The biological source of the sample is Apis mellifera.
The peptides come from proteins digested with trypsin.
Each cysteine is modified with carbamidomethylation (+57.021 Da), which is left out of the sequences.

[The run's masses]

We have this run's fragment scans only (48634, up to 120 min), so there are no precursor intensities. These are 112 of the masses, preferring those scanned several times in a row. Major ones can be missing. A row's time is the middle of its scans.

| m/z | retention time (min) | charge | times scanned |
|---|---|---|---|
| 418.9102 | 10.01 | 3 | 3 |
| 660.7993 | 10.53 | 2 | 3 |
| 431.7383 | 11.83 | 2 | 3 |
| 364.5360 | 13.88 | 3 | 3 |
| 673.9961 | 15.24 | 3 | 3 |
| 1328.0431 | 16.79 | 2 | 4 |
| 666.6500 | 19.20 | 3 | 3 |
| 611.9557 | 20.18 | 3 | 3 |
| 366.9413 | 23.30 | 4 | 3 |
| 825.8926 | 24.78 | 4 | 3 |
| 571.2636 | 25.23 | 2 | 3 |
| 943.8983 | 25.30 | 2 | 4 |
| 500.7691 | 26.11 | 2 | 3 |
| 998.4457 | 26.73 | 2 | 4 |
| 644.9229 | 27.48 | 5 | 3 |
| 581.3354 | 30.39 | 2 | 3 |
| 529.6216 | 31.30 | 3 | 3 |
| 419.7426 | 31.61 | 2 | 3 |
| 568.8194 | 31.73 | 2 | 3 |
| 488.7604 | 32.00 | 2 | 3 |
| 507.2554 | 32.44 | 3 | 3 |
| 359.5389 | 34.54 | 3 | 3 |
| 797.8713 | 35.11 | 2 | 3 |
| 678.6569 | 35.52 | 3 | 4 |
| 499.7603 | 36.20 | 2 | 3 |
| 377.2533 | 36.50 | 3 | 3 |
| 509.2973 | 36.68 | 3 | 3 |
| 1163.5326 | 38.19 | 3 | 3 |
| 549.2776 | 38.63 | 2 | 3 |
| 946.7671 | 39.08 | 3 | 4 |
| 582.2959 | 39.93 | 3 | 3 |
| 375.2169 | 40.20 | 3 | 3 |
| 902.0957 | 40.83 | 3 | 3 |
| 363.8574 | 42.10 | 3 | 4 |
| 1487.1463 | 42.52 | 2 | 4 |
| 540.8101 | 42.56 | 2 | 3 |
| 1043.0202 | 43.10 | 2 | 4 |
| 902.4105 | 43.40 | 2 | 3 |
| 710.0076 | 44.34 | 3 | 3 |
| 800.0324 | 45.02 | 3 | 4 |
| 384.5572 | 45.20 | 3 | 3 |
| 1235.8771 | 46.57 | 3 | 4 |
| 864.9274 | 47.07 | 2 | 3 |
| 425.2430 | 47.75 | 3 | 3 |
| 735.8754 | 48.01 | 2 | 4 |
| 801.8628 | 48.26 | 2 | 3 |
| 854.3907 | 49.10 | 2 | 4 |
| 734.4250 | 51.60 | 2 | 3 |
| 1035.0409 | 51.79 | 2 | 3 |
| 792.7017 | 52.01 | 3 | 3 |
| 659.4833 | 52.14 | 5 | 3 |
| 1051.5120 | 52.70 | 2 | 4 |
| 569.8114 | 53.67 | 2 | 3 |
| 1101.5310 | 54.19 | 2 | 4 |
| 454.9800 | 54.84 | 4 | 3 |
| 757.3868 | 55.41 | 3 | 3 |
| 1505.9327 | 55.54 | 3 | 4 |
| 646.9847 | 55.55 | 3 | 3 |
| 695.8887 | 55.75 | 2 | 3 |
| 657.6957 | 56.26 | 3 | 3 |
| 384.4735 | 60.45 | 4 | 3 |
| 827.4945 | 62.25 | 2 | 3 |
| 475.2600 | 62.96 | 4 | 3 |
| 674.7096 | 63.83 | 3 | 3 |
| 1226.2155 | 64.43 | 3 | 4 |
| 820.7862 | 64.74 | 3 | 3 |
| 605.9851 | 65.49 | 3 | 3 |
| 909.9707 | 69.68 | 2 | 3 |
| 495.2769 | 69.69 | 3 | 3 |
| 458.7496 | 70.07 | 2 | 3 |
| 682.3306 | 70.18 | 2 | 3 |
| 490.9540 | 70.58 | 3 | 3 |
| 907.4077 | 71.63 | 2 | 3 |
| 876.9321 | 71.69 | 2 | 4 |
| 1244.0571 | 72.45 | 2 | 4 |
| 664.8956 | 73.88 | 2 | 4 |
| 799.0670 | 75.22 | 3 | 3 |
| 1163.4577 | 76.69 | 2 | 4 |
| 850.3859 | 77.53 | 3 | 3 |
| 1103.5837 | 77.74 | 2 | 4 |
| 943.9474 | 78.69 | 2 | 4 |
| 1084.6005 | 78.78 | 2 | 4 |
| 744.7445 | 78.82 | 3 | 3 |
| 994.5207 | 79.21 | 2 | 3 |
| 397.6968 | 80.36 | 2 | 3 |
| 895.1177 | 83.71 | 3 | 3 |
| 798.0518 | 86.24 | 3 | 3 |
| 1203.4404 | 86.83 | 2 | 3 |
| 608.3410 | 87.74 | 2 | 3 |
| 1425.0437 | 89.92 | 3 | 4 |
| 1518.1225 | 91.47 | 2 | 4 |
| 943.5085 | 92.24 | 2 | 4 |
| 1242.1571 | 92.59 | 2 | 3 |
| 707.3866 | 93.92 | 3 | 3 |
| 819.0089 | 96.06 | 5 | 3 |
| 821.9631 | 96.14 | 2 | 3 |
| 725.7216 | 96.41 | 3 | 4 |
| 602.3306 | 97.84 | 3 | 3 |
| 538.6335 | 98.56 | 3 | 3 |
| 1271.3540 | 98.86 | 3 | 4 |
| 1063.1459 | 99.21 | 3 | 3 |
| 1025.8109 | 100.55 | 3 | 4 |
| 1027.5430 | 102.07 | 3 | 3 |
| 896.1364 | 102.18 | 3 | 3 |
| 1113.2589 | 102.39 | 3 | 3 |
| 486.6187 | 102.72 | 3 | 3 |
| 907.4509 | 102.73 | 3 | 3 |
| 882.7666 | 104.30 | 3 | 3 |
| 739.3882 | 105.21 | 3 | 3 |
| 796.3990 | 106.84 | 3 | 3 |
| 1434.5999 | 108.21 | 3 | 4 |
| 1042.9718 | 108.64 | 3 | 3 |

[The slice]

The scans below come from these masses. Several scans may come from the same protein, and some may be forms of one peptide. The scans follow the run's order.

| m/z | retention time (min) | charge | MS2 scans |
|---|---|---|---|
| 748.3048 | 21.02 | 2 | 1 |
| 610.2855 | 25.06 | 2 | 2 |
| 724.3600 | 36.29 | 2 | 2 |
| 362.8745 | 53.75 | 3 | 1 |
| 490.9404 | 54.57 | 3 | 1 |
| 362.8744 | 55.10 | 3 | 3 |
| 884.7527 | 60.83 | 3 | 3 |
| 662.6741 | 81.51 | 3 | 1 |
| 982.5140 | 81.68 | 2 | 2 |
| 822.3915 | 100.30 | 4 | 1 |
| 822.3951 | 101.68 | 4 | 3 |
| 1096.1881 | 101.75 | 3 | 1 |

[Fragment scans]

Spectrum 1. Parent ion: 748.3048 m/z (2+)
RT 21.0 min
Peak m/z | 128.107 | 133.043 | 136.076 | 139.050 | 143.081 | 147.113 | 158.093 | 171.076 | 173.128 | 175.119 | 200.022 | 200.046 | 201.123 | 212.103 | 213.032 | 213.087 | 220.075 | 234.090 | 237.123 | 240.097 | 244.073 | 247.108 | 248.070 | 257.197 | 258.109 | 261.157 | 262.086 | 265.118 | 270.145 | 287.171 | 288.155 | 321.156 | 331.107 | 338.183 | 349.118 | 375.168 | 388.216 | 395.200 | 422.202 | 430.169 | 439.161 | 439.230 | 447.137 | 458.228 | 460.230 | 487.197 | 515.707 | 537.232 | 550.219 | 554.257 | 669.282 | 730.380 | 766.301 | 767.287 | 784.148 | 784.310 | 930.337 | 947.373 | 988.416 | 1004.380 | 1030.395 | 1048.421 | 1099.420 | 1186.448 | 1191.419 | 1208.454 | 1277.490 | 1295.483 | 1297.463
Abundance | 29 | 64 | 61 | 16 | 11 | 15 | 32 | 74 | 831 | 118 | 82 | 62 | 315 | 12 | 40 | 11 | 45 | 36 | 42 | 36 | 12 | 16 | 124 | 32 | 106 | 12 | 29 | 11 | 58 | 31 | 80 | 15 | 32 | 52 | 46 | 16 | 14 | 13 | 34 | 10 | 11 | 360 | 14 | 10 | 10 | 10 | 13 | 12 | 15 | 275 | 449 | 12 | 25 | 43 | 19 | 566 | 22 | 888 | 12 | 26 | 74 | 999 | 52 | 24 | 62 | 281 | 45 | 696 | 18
Peptide call: SLSCTYDDDTYR - very high
Source protein: Protein artichoke (724779, A0A7M7IGY7)
Interpreted peaks:
1048.42 → y8
947.37 → y7
173.13 → a2
1295.48 → y10
784.31 → y6
669.28 → y5
439.23 → y3
201.12 → b2
1208.45 → y9
554.26 → y4
248.07 → internal SC
175.12 → y1
288.16 → b3
133.04 → immonium C(cam)
1191.42 → y9-NH3
136.08 → immonium Y
270.15 → b3-H2O
338.18 → y2
349.12 → internal SCT
220.08 → internal SC-CO
767.29 → y6-NH3
237.12 → internal TY-CO
234.09 → internal CT-CO
422.20 → y3-NH3
158.09 → y1-NH3
331.11 → internal SCT-H2O
262.09 → internal CT
766.30 → y6-H2O
247.11 → internal TY-H2O
321.16 → y2-NH3
447.14 → internal DDDT
515.71 → y8-H2O^2
244.07 → internal CT-H2O
537.23 → y4-NH3
265.12 → internal TY

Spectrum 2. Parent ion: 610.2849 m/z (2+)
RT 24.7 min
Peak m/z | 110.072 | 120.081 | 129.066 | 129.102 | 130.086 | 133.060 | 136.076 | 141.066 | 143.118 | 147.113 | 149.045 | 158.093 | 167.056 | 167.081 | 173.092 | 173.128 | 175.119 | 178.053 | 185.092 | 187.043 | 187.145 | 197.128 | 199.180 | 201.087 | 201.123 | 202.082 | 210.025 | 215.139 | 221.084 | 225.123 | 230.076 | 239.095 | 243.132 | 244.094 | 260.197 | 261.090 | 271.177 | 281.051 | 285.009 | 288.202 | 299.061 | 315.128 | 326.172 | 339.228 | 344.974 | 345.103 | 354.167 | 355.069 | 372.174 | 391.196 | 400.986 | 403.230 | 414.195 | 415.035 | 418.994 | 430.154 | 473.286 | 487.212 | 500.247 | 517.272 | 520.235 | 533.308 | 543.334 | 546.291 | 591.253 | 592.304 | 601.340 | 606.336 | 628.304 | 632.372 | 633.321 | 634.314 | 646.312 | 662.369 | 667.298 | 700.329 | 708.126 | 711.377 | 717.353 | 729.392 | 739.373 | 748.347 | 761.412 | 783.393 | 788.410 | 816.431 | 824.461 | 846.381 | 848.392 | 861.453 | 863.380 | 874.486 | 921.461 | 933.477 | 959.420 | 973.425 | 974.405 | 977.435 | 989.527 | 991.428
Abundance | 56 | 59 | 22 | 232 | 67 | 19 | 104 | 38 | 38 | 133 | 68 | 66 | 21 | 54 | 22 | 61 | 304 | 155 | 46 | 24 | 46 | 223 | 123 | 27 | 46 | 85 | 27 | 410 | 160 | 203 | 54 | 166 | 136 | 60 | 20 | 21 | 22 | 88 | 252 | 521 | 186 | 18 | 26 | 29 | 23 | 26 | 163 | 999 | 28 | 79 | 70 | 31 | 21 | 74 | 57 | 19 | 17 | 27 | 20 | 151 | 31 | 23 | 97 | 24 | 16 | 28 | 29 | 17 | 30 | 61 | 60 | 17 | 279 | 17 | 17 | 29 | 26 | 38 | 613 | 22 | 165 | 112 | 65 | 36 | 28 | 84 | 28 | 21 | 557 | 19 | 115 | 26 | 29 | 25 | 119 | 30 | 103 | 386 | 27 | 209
Peptide call: ELEMAENDLR - very high
Source protein: Protein artichoke (724779, A0A7M7IGY7)
Interpreted peaks:
717.35 → y6
848.39 → y7
288.20 → y2
215.14 → a2
977.44 → y8
175.12 → y1
646.31 → y5
225.12 → b2-H2O
354.17 → b3-H2O
517.27 → y4
243.13 → b2
959.42 → y8-H2O
202.08 → internal ND-CO
158.09 → y1-NH3
244.09 → internal EN
230.08 → internal ND
403.23 → y3
628.30 → y5-H2O
700.33 → y6-NH3
372.17 → b3
201.09 → internal AE
173.09 → internal AE-CO
271.18 → y2-NH3
261.09 → internal EM
500.25 → y4-NH3
430.15 → internal AEND
315.13 → internal AEN

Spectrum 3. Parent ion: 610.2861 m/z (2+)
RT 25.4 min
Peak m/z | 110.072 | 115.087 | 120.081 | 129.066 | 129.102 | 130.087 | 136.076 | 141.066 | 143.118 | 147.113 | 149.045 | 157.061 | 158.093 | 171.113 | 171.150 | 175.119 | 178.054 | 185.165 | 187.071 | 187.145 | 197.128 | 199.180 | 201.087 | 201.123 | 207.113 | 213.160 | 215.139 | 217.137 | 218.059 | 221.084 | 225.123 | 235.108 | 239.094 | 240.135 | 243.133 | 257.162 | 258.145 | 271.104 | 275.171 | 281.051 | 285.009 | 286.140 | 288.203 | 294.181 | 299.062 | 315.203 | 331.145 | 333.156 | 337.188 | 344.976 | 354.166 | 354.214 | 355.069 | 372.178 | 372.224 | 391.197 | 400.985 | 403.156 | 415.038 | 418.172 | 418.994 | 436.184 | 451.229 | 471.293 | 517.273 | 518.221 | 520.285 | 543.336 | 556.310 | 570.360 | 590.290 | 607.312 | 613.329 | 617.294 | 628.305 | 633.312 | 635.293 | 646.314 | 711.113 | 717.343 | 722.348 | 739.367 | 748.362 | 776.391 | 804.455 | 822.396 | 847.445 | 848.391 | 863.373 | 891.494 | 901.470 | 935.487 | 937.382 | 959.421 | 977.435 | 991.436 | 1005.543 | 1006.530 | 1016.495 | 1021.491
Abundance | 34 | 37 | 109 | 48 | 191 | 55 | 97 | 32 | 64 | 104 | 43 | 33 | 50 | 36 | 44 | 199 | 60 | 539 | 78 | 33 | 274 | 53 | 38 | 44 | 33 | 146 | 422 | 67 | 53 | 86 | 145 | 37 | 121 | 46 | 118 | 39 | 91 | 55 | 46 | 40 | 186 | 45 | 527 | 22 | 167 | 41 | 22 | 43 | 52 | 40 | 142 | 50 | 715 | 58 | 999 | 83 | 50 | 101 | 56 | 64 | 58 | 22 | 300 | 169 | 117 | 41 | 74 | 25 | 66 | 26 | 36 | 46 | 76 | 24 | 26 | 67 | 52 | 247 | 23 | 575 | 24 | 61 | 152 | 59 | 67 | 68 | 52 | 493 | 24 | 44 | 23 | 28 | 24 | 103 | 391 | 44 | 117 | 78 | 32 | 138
Same precursor as scan 2. Shared peaks include scan 2's b2, b3, y1, y2, y4, y5, y7 and y8.
Peptide call: ELEMAENDLR - very high
Source protein: Protein artichoke (724779, A0A7M7IGY7)
Interpreted peaks:
288.20 → y2
848.39 → y7
215.14 → a2
977.44 → y8
646.31 → y5
175.12 → y1
225.12 → b2-H2O
354.17 → b3-H2O
243.13 → b2
517.27 → y4
959.42 → y8-H2O
372.18 → b3
158.09 → y1-NH3
628.31 → y5-H2O
Probable second peptide in the scan: LVNSSFVVPQK [z=2] - y1 147.11, b2 213.16, y2 275.17, y3 372.22, y4 471.29, y5 570.36, y8 891.49

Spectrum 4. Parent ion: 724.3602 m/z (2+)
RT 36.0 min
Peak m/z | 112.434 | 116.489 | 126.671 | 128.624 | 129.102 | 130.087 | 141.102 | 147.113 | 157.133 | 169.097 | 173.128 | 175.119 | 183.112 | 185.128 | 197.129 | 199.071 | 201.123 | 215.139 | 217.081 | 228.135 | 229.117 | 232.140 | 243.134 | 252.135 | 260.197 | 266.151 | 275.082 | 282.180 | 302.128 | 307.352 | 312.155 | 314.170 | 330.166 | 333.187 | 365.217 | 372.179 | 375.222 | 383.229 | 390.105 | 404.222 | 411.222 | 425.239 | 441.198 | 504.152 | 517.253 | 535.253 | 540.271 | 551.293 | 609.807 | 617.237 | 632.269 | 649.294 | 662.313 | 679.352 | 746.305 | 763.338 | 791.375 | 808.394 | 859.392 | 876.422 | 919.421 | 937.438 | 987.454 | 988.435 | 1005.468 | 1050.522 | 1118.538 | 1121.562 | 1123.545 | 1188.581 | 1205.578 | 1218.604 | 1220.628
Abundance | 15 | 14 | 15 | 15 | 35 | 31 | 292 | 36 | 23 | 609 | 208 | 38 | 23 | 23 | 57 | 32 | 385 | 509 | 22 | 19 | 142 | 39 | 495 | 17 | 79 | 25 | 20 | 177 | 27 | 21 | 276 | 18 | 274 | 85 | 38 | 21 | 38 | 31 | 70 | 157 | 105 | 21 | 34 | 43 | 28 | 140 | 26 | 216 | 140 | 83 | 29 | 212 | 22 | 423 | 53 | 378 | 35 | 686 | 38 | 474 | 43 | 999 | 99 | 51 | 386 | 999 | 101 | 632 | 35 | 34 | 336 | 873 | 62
Peptide call: LESLELNNCDLK - very high
Source protein: Protein artichoke (724779, A0A7M7IGY7)
Interpreted peaks:
215.14 → a2
243.13 → b2
876.42 → y7
1005.47 → y8
763.34 → y6
1205.58 → y10
312.16 → b3-H2O
330.17 → b3
649.29 → y5
535.25 → y4
1118.54 → y9
987.45 → y8-H2O
260.20 → y2
390.11 → internal NCD
746.31 → y6-NH3
988.44 → y8-NH3
504.15 → internal NNCD
859.39 → y7-NH3
375.22 → y3
147.11 → y1
129.10 → y1-H2O
130.09 → y1-NH3
632.27 → y5-NH3
425.24 → b4-H2O

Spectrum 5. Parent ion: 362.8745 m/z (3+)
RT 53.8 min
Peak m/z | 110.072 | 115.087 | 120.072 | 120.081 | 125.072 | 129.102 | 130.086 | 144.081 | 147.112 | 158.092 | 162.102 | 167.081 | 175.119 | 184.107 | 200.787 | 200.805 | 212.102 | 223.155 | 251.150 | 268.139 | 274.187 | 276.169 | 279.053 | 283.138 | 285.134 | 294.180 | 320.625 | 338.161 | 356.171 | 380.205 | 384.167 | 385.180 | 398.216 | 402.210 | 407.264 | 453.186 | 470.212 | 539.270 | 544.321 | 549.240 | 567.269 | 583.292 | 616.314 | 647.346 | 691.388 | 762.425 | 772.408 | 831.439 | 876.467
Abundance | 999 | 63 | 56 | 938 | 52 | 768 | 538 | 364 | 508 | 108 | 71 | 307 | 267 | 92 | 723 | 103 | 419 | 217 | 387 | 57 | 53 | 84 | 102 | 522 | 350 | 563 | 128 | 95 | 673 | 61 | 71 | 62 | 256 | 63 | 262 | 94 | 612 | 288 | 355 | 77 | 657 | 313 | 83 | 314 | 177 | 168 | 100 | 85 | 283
Peptide call: LPNAFHIFK - very high
Source protein: Protein artichoke (724779, A0A7M7IGY7)
Interpreted peaks:
110.07 → immonium H
120.08 → immonium F
129.10 → y1-H2O
356.17 → internal AFH
470.21 → internal NAFH
294.18 → y2
130.09 → y1-NH3
283.14 → internal PNA
147.11 → y1
544.32 → y4
876.47 → y7
407.26 → y3
398.22 → internal FHI
691.39 → y5
762.43 → y6
276.17 → y2-H2O

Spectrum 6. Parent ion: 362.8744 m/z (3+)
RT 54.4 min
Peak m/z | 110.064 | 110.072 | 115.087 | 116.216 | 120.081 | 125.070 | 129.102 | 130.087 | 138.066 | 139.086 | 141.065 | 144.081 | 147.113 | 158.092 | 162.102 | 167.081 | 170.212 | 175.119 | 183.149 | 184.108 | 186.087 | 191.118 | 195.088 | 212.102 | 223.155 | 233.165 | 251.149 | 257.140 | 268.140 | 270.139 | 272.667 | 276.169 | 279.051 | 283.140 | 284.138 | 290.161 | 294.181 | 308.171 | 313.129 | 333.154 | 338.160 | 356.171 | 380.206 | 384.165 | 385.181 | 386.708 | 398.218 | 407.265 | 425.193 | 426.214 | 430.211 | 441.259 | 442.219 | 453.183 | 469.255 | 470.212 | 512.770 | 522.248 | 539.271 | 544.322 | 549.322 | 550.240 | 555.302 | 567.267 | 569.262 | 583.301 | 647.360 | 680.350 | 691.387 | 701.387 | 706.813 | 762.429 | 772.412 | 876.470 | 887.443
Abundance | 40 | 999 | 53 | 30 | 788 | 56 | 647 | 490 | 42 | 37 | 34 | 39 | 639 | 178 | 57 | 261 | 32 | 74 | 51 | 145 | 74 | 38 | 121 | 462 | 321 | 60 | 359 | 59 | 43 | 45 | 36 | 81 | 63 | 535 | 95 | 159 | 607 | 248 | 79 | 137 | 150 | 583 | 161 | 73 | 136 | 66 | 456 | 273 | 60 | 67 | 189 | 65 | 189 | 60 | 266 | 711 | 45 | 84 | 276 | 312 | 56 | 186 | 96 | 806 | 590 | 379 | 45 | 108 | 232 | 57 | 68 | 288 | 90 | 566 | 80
The same precursor as scan 5. Shared peaks include that scan's y1, y2, y3, y4, y5, y6 and y7.
Peptide call: LPNAFHIFK - very high
Source protein: Protein artichoke (724779, A0A7M7IGY7)
Interpreted peaks:
110.07 → immonium H
567.27 → internal PNAFH
120.08 → immonium F
470.21 → internal NAFH
129.10 → y1-H2O
147.11 → y1
294.18 → y2
356.17 → internal AFH
876.47 → y7
283.14 → internal PNA
130.09 → y1-NH3
398.22 → internal FHI
544.32 → y4
762.43 → y6
407.27 → y3
469.26 → internal AFHI
691.39 → y5
430.21 → internal PNAF
333.15 → internal NAF
680.35 → b6
276.17 → y2-H2O
183.15 → a2
272.67 → y4^2

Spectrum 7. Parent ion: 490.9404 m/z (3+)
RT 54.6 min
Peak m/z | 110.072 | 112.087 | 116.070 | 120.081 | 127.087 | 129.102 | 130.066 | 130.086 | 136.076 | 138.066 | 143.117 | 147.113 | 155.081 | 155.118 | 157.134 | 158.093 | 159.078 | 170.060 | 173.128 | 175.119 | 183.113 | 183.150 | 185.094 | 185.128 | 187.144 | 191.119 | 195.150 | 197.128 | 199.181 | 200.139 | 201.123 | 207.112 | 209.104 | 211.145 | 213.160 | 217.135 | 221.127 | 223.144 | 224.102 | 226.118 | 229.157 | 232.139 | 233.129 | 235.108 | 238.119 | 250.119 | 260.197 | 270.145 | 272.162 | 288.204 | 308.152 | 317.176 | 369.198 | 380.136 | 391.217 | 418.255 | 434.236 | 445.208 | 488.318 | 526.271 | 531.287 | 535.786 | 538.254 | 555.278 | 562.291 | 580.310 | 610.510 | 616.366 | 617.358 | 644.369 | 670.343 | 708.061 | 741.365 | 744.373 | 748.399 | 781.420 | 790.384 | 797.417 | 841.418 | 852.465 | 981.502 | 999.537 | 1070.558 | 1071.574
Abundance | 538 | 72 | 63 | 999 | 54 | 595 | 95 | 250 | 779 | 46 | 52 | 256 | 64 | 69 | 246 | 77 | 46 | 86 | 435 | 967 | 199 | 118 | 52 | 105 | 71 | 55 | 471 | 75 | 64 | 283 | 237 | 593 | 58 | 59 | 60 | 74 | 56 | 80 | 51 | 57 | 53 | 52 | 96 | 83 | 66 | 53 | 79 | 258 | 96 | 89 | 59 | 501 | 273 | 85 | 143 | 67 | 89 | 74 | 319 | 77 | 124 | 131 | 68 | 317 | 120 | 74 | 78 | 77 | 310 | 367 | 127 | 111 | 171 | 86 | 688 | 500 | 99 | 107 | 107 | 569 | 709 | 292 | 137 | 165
Peptide call: ISSIAFAHLENLR - very high
Source protein: Protein artichoke (724779, A0A7M7IGY7)
Interpreted peaks:
120.08 → immonium F
175.12 → y1
852.47 → y7
110.07 → immonium H
781.42 → y6
173.13 → a2
644.37 → y5
999.54 → y8
270.15 → b3-H2O
201.12 → b2
183.11 → b2-H2O
391.22 → y6^2
1070.56 → y9
535.79 → y9^2
531.29 → y4
288.20 → y2
158.09 → y1-NH3
112.09 → immonium R-NH3

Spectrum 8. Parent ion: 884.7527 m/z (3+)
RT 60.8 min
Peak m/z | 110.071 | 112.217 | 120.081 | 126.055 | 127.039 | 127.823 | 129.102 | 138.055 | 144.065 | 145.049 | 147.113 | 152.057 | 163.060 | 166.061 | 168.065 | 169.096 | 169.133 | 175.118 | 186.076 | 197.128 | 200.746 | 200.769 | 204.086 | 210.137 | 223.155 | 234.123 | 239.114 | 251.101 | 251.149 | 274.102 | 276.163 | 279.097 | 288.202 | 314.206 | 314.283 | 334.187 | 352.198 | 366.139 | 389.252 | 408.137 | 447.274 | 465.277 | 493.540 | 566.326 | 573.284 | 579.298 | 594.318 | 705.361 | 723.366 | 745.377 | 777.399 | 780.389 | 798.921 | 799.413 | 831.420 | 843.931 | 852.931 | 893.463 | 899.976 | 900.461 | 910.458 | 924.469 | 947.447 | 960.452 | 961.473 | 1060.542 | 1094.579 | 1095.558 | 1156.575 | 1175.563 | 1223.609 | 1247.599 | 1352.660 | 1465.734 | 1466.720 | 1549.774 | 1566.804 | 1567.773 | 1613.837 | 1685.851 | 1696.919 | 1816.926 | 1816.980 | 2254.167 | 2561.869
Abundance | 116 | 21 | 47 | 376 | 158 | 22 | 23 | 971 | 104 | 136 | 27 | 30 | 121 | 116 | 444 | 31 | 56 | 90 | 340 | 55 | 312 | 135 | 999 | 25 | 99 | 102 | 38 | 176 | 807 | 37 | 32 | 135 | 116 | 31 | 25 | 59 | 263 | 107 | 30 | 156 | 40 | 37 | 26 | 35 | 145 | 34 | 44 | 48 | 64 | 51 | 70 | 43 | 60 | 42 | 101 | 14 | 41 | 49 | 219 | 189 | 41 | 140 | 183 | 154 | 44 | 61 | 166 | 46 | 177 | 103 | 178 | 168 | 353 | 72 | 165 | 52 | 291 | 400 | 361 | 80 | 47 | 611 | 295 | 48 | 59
Peptide call: LHTLEEGLFANLTR with an N-glycan of about 1038 Da, composition not settled - high
Source protein: Protein artichoke (724779, A0A7M7IGY7)
Interpreted peaks:
204.09 → HexNAc oxonium
138.06 → HexNAc fragment oxonium
251.15 → b2
1816.93 → Y1
168.07 → HexNAc-2H2O oxonium
1613.84 → Y0
186.08 → HexNAc-H2O oxonium
352.20 → b3
110.07 → immonium H
366.14 → HexHexNAc oxonium
144.07 → HexNAc fragment oxonium
223.16 → a2
175.12 → y1
723.37 → b6
334.19 → b3-H2O
893.46 → b8
705.36 → b6-H2O
120.08 → immonium F
594.32 → b5
780.39 → b7
447.27 → b4-H2O
239.11 → internal HT
465.28 → b4
566.33 → a5
276.16 → y2
389.25 → y3

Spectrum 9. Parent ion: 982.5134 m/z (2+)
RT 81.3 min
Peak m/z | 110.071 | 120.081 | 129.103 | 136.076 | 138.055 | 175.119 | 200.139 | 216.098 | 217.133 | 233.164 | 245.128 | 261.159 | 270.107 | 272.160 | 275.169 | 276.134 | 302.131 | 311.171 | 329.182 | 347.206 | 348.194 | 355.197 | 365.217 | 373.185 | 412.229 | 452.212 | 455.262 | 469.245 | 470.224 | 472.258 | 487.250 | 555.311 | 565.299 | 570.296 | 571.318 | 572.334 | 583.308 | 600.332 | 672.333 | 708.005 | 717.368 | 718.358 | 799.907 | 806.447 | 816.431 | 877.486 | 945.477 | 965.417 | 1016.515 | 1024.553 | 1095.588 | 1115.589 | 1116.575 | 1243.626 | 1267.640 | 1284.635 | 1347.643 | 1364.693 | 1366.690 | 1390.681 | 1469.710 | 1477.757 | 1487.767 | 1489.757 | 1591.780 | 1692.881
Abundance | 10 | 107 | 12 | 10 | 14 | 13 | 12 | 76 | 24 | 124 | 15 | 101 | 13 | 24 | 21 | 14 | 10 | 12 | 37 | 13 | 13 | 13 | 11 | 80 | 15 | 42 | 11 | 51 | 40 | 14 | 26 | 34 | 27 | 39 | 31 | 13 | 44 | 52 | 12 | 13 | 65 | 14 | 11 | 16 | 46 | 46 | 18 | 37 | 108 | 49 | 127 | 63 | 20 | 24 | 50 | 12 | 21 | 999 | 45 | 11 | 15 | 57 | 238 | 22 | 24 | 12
Peptide call: TGITNLPGDAFAQNLYLR - very high
Source protein: Protein artichoke (724779, A0A7M7IGY7)
Interpreted peaks:
1364.69 → y12
1095.59 → y9
120.08 → immonium F
216.10 → internal TN
1477.76 → y13
600.33 → b6
469.25 → b5-H2O
1267.64 → y11
1024.55 → y8
877.49 → y7
583.31 → b6-NH3
470.22 → b5-NH3
329.18 → internal ITN
487.25 → b5
272.16 → b3
806.45 → y6
572.33 → a6
270.11 → internal PGD
175.12 → y1
355.20 → b4-H2O
311.17 → internal ITN-H2O
1692.88 → y15
136.08 → immonium Y

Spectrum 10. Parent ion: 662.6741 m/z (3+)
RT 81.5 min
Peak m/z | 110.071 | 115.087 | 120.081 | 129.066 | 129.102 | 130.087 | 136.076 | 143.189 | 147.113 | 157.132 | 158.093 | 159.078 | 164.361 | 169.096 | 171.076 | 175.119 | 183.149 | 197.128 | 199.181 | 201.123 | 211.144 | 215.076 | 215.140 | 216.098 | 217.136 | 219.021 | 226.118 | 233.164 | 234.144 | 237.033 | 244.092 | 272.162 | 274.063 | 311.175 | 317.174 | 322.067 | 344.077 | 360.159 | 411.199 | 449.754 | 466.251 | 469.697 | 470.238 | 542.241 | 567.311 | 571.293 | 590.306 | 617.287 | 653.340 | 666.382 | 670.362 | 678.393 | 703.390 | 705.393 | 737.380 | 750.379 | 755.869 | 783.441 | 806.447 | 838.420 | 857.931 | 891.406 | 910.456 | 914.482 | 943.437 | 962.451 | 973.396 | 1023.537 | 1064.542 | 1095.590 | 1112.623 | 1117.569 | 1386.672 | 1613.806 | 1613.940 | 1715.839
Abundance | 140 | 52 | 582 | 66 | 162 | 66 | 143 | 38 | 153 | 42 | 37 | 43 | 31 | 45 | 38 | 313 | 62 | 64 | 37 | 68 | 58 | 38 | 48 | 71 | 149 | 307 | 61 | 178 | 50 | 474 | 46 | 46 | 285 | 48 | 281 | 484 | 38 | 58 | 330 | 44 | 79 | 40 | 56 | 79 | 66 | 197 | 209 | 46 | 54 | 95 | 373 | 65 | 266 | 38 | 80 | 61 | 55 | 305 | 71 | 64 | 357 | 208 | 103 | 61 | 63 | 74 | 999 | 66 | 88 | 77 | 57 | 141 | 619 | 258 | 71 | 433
Against scan 9, this peptide measures about 21.99 Da heavier. The peaks in common include that scan's b3, y1, y6 and y9. Moved by the same mass: that scan's y12 to 1386.67.
Peptide call: TGITNLPGDAFAQNLYLR and a sodium ion in place of a proton (+21.982 Da), position not fixed by the fragments - high
Source protein: Protein artichoke (724779, A0A7M7IGY7)
Interpreted peaks:
1386.67 → y12
120.08 → immonium F
857.93 → y15^2
175.12 → y1
1613.81 → y14
891.41 → b9
136.08 → immonium Y
737.38 → b8-NH3
1095.59 → y9
962.45 → b10
806.45 → y6
678.39 → y5
914.48 → y16^2
750.38 → y13^2
272.16 → b3
159.08 → b2
158.09 → y1-NH3

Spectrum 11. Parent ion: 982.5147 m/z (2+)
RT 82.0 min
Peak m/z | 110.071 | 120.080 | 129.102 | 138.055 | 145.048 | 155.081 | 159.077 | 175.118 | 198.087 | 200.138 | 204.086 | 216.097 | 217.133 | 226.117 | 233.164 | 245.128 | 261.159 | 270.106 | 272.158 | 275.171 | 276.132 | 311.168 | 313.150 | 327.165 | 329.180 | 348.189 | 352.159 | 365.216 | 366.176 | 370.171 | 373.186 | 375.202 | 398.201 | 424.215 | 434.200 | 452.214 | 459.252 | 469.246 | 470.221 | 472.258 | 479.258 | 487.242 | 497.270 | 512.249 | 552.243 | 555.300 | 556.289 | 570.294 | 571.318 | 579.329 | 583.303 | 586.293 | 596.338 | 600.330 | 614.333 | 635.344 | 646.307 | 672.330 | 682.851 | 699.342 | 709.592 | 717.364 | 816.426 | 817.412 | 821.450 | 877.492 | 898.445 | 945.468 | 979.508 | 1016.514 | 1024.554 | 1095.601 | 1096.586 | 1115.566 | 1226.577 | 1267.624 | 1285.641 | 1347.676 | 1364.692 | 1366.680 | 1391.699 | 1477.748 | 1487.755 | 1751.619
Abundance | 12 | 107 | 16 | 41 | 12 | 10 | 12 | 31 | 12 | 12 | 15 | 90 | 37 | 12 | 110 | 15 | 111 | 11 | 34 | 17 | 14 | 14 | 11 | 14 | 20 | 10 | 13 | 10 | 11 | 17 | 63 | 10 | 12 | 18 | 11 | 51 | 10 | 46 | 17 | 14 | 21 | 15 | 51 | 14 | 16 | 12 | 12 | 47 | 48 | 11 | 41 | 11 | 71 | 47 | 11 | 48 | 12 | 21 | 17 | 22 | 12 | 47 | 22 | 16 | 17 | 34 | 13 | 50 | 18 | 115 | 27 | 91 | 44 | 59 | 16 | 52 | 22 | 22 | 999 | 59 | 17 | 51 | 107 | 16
Same precursor as scan 9. Recurring here: that scan's b5, b6, y1, y7, y8, y9, y11 and y12.
Peptide call: TGITNLPGDAFAQNLYLR - very high
Source protein: Protein artichoke (724779, A0A7M7IGY7)
Interpreted peaks:
1364.69 → y12
120.08 → immonium F
1095.60 → y9
216.10 → internal TN
1267.62 → y11
600.33 → b6
469.25 → b5-H2O
583.30 → b6-NH3
877.49 → y7
272.16 → b3
175.12 → y1
1024.55 → y8
1347.68 → y12-NH3
329.18 → internal ITN
682.85 → y12^2
470.22 → b5-NH3
487.24 → b5
311.17 → internal ITN-H2O
159.08 → b2
198.09 → internal TN-H2O
270.11 → internal PGD
459.25 → a5
155.08 → internal PG

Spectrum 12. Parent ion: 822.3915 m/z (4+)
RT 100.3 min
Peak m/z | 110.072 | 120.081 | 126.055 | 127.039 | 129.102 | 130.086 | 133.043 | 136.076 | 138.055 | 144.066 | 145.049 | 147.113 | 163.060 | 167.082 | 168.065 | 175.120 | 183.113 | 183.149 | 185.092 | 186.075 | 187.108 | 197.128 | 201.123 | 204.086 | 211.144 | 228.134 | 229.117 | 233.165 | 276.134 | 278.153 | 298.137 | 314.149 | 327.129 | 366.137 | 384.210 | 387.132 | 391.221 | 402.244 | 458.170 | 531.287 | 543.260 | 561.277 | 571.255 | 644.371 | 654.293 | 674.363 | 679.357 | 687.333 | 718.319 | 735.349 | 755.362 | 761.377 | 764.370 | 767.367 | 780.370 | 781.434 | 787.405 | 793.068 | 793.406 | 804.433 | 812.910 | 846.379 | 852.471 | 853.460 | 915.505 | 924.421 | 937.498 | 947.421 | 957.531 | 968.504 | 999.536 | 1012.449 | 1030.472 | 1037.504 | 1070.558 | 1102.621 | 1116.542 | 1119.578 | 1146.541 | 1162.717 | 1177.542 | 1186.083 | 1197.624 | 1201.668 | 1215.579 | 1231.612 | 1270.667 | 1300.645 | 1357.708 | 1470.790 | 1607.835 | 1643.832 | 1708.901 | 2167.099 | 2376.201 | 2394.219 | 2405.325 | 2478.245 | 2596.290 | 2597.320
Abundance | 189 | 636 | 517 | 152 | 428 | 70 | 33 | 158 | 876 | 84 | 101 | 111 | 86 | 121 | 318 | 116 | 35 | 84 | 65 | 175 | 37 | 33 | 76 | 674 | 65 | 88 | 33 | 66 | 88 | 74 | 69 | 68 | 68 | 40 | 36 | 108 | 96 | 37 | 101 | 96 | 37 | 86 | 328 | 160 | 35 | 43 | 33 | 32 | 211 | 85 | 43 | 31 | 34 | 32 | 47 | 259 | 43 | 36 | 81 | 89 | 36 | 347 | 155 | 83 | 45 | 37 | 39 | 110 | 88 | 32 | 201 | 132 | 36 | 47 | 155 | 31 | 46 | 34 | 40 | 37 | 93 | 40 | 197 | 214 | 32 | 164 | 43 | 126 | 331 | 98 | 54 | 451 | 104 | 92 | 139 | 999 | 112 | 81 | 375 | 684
Peptide call: LNACNLTHISSIAFAHLENLR and an N-glycan of composition HexNAc2Hex3 (+892.317 Da), position not fixed by the fragments - high
Source protein: Protein artichoke (724779, A0A7M7IGY7)
Interpreted peaks:
2394.22 → Y0
138.06 → HexNAc fragment oxonium
2597.32 → Y1
204.09 → HexNAc oxonium
120.08 → immonium F
1357.71 → y12
168.07 → HexNAc-2H2O oxonium
781.43 → y6
999.54 → y8
1197.62 → Y0^2
110.07 → immonium H
186.08 → HexNAc-H2O oxonium
644.37 → y5
1070.56 → y9
852.47 → y7
175.12 → y1
1708.90 → y15
1470.79 → y13
531.29 → y4
391.22 → y6^2
2167.10 → y19
804.43 → y14^2
228.13 → b2
144.07 → HexNAc fragment oxonium
201.12 → internal IS
1607.84 → y14
1037.50 → b9
1270.67 → y11
366.14 → HexHexNAc oxonium
402.24 → y3
924.42 → b8
183.11 → internal IS-H2O
679.36 → y12^2
133.04 → immonium C(cam)

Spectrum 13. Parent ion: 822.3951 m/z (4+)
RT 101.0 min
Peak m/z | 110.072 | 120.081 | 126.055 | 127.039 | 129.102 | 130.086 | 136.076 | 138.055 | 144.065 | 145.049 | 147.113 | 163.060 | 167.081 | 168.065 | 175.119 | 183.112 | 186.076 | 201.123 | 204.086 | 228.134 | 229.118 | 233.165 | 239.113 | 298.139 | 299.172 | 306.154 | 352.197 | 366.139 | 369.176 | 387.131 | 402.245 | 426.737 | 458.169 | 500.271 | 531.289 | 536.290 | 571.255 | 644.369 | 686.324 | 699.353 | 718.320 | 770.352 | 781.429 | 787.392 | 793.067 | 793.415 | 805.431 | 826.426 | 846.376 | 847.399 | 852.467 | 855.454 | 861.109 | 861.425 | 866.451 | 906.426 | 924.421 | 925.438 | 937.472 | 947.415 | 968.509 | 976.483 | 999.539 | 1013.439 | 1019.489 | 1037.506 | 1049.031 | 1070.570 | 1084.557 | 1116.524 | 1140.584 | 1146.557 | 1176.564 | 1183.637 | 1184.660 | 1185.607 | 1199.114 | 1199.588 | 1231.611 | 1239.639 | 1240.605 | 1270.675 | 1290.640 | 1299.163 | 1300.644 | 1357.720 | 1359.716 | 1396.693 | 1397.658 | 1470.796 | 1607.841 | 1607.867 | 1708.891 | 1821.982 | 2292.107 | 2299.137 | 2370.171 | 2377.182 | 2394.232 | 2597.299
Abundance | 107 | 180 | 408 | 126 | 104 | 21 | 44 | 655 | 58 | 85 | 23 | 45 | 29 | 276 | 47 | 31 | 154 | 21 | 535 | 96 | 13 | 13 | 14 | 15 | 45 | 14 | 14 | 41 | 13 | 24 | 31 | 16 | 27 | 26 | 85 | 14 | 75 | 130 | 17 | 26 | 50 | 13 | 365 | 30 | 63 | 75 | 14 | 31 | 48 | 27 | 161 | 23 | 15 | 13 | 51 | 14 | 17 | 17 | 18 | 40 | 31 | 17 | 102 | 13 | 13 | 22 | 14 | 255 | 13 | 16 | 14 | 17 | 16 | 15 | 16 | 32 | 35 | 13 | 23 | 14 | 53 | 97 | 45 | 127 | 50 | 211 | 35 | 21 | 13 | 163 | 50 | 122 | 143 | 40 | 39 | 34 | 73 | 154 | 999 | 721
Peptide call: LNACNLTHISSIAFAHLENLR, carrying an N-glycan of composition HexNAc2Hex3 (+892.317 Da) at an undetermined site - high
Source protein: Protein artichoke (724779, A0A7M7IGY7)
Interpreted peaks:
2394.23 → Y0
2597.30 → Y1
138.06 → HexNAc fragment oxonium
204.09 → HexNAc oxonium
781.43 → y6
168.07 → HexNAc-2H2O oxonium
1070.57 → y9
1357.72 → y12
120.08 → immonium F
1470.80 → y13
852.47 → y7
186.08 → HexNAc-H2O oxonium
1708.89 → y15
644.37 → y5
1299.16 → Y1^2
1607.87 → y14
110.07 → immonium H
999.54 → y8
1270.68 → y11
228.13 → b2
531.29 → y4
144.07 → HexNAc fragment oxonium
866.45 → Y1^3
175.12 → y1
299.17 → b3
366.14 → HexHexNAc oxonium
1821.98 → y16
402.25 → y3
183.11 → internal IS-H2O
968.51 → y17^2
787.39 → b7
699.35 → y18^3
500.27 → y8^2
1037.51 → b9
201.12 → internal IS
924.42 → b8
686.32 → b6
426.74 → y7^2
1183.64 → y10
906.43 → b8-H2O
239.11 → internal TH
352.20 → internal LTH
770.35 → b7-NH3
1019.49 → b9-H2O

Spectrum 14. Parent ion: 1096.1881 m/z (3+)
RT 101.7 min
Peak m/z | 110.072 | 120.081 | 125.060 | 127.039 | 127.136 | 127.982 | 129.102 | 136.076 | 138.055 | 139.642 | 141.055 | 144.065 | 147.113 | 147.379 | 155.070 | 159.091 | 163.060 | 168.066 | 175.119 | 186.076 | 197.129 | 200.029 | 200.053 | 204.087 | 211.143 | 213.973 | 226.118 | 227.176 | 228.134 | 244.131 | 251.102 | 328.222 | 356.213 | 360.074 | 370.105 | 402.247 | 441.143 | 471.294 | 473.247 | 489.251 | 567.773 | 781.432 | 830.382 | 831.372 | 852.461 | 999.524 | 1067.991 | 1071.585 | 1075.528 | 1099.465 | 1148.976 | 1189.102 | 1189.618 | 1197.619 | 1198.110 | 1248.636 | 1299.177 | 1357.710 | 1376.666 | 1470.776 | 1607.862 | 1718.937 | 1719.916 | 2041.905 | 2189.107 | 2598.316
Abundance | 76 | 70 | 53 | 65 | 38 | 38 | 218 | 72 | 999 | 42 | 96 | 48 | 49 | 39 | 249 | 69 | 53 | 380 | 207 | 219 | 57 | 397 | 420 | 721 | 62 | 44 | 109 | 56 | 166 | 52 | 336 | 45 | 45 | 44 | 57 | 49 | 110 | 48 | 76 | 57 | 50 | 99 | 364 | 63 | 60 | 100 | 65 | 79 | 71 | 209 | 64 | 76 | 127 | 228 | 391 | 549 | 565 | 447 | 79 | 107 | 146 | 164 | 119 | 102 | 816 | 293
Peptide call: LNACNLTHISSIAFAHLENLR, carrying an N-glycan of composition HexNAc2Hex3 (+892.317 Da) at an undetermined site - high
Source protein: Protein artichoke (724779, A0A7M7IGY7)
Interpreted peaks:
138.06 → HexNAc fragment oxonium
204.09 → HexNAc oxonium
1299.18 → Y1^2
1357.71 → y12
168.07 → HexNAc-2H2O oxonium
1197.62 → Y0^2
186.08 → HexNAc-H2O oxonium
175.12 → y1
228.13 → b2
1607.86 → y14
999.52 → y8
781.43 → y6
110.07 → immonium H
1075.53 → y19-NH3^2
120.08 → immonium F
852.46 → y7
402.25 → y3
144.07 → HexNAc fragment oxonium

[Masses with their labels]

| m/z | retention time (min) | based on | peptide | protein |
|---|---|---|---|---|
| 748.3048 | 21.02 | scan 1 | SLSCTYDDDTYR | Protein artichoke (A0A7M7IGY7) |
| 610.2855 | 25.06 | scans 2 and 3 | ELEMAENDLR | Protein artichoke (A0A7M7IGY7) |
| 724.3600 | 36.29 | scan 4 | LESLELNNCDLK | Protein artichoke (A0A7M7IGY7) |
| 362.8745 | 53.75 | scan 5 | LPNAFHIFK | Protein artichoke (A0A7M7IGY7) |
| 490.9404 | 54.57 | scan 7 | ISSIAFAHLENLR | Protein artichoke (A0A7M7IGY7) |
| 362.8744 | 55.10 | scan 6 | LPNAFHIFK | Protein artichoke (A0A7M7IGY7) |
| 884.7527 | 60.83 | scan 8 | LHTLEEGLFANLTR, glycosylated (about 1038 Da of glycan, composition uncertain) | Protein artichoke (A0A7M7IGY7) |
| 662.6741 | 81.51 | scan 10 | TGITNLPGDAFAQNLYLR plus a sodium ion in place of a proton (+21.982 Da), site not determined | Protein artichoke (A0A7M7IGY7) |
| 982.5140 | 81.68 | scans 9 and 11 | TGITNLPGDAFAQNLYLR | Protein artichoke (A0A7M7IGY7) |
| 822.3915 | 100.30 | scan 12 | LNACNLTHISSIAFAHLENLR plus an N-glycan of composition HexNAc2Hex3 (+892.317 Da), site not determined | Protein artichoke (A0A7M7IGY7) |
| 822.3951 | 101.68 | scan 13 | LNACNLTHISSIAFAHLENLR with an N-glycan of composition HexNAc2Hex3 (+892.317 Da) (unlocalised) | Protein artichoke (A0A7M7IGY7) |
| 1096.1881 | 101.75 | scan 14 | LNACNLTHISSIAFAHLENLR, carrying an N-glycan of composition HexNAc2Hex3 (+892.317 Da) at an undetermined site | Protein artichoke (A0A7M7IGY7) |

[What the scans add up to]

- Scans 1, 2, 3, 4, 5, 6, 7, 8, 9, 10, 11, 12, 13 and 14: 8 peptides of Protein artichoke (724779, A0A7M7IGY7). These scans cover residues 207-237, 259-276, 364-372, 432-457 and 623-634 of its 671 residues.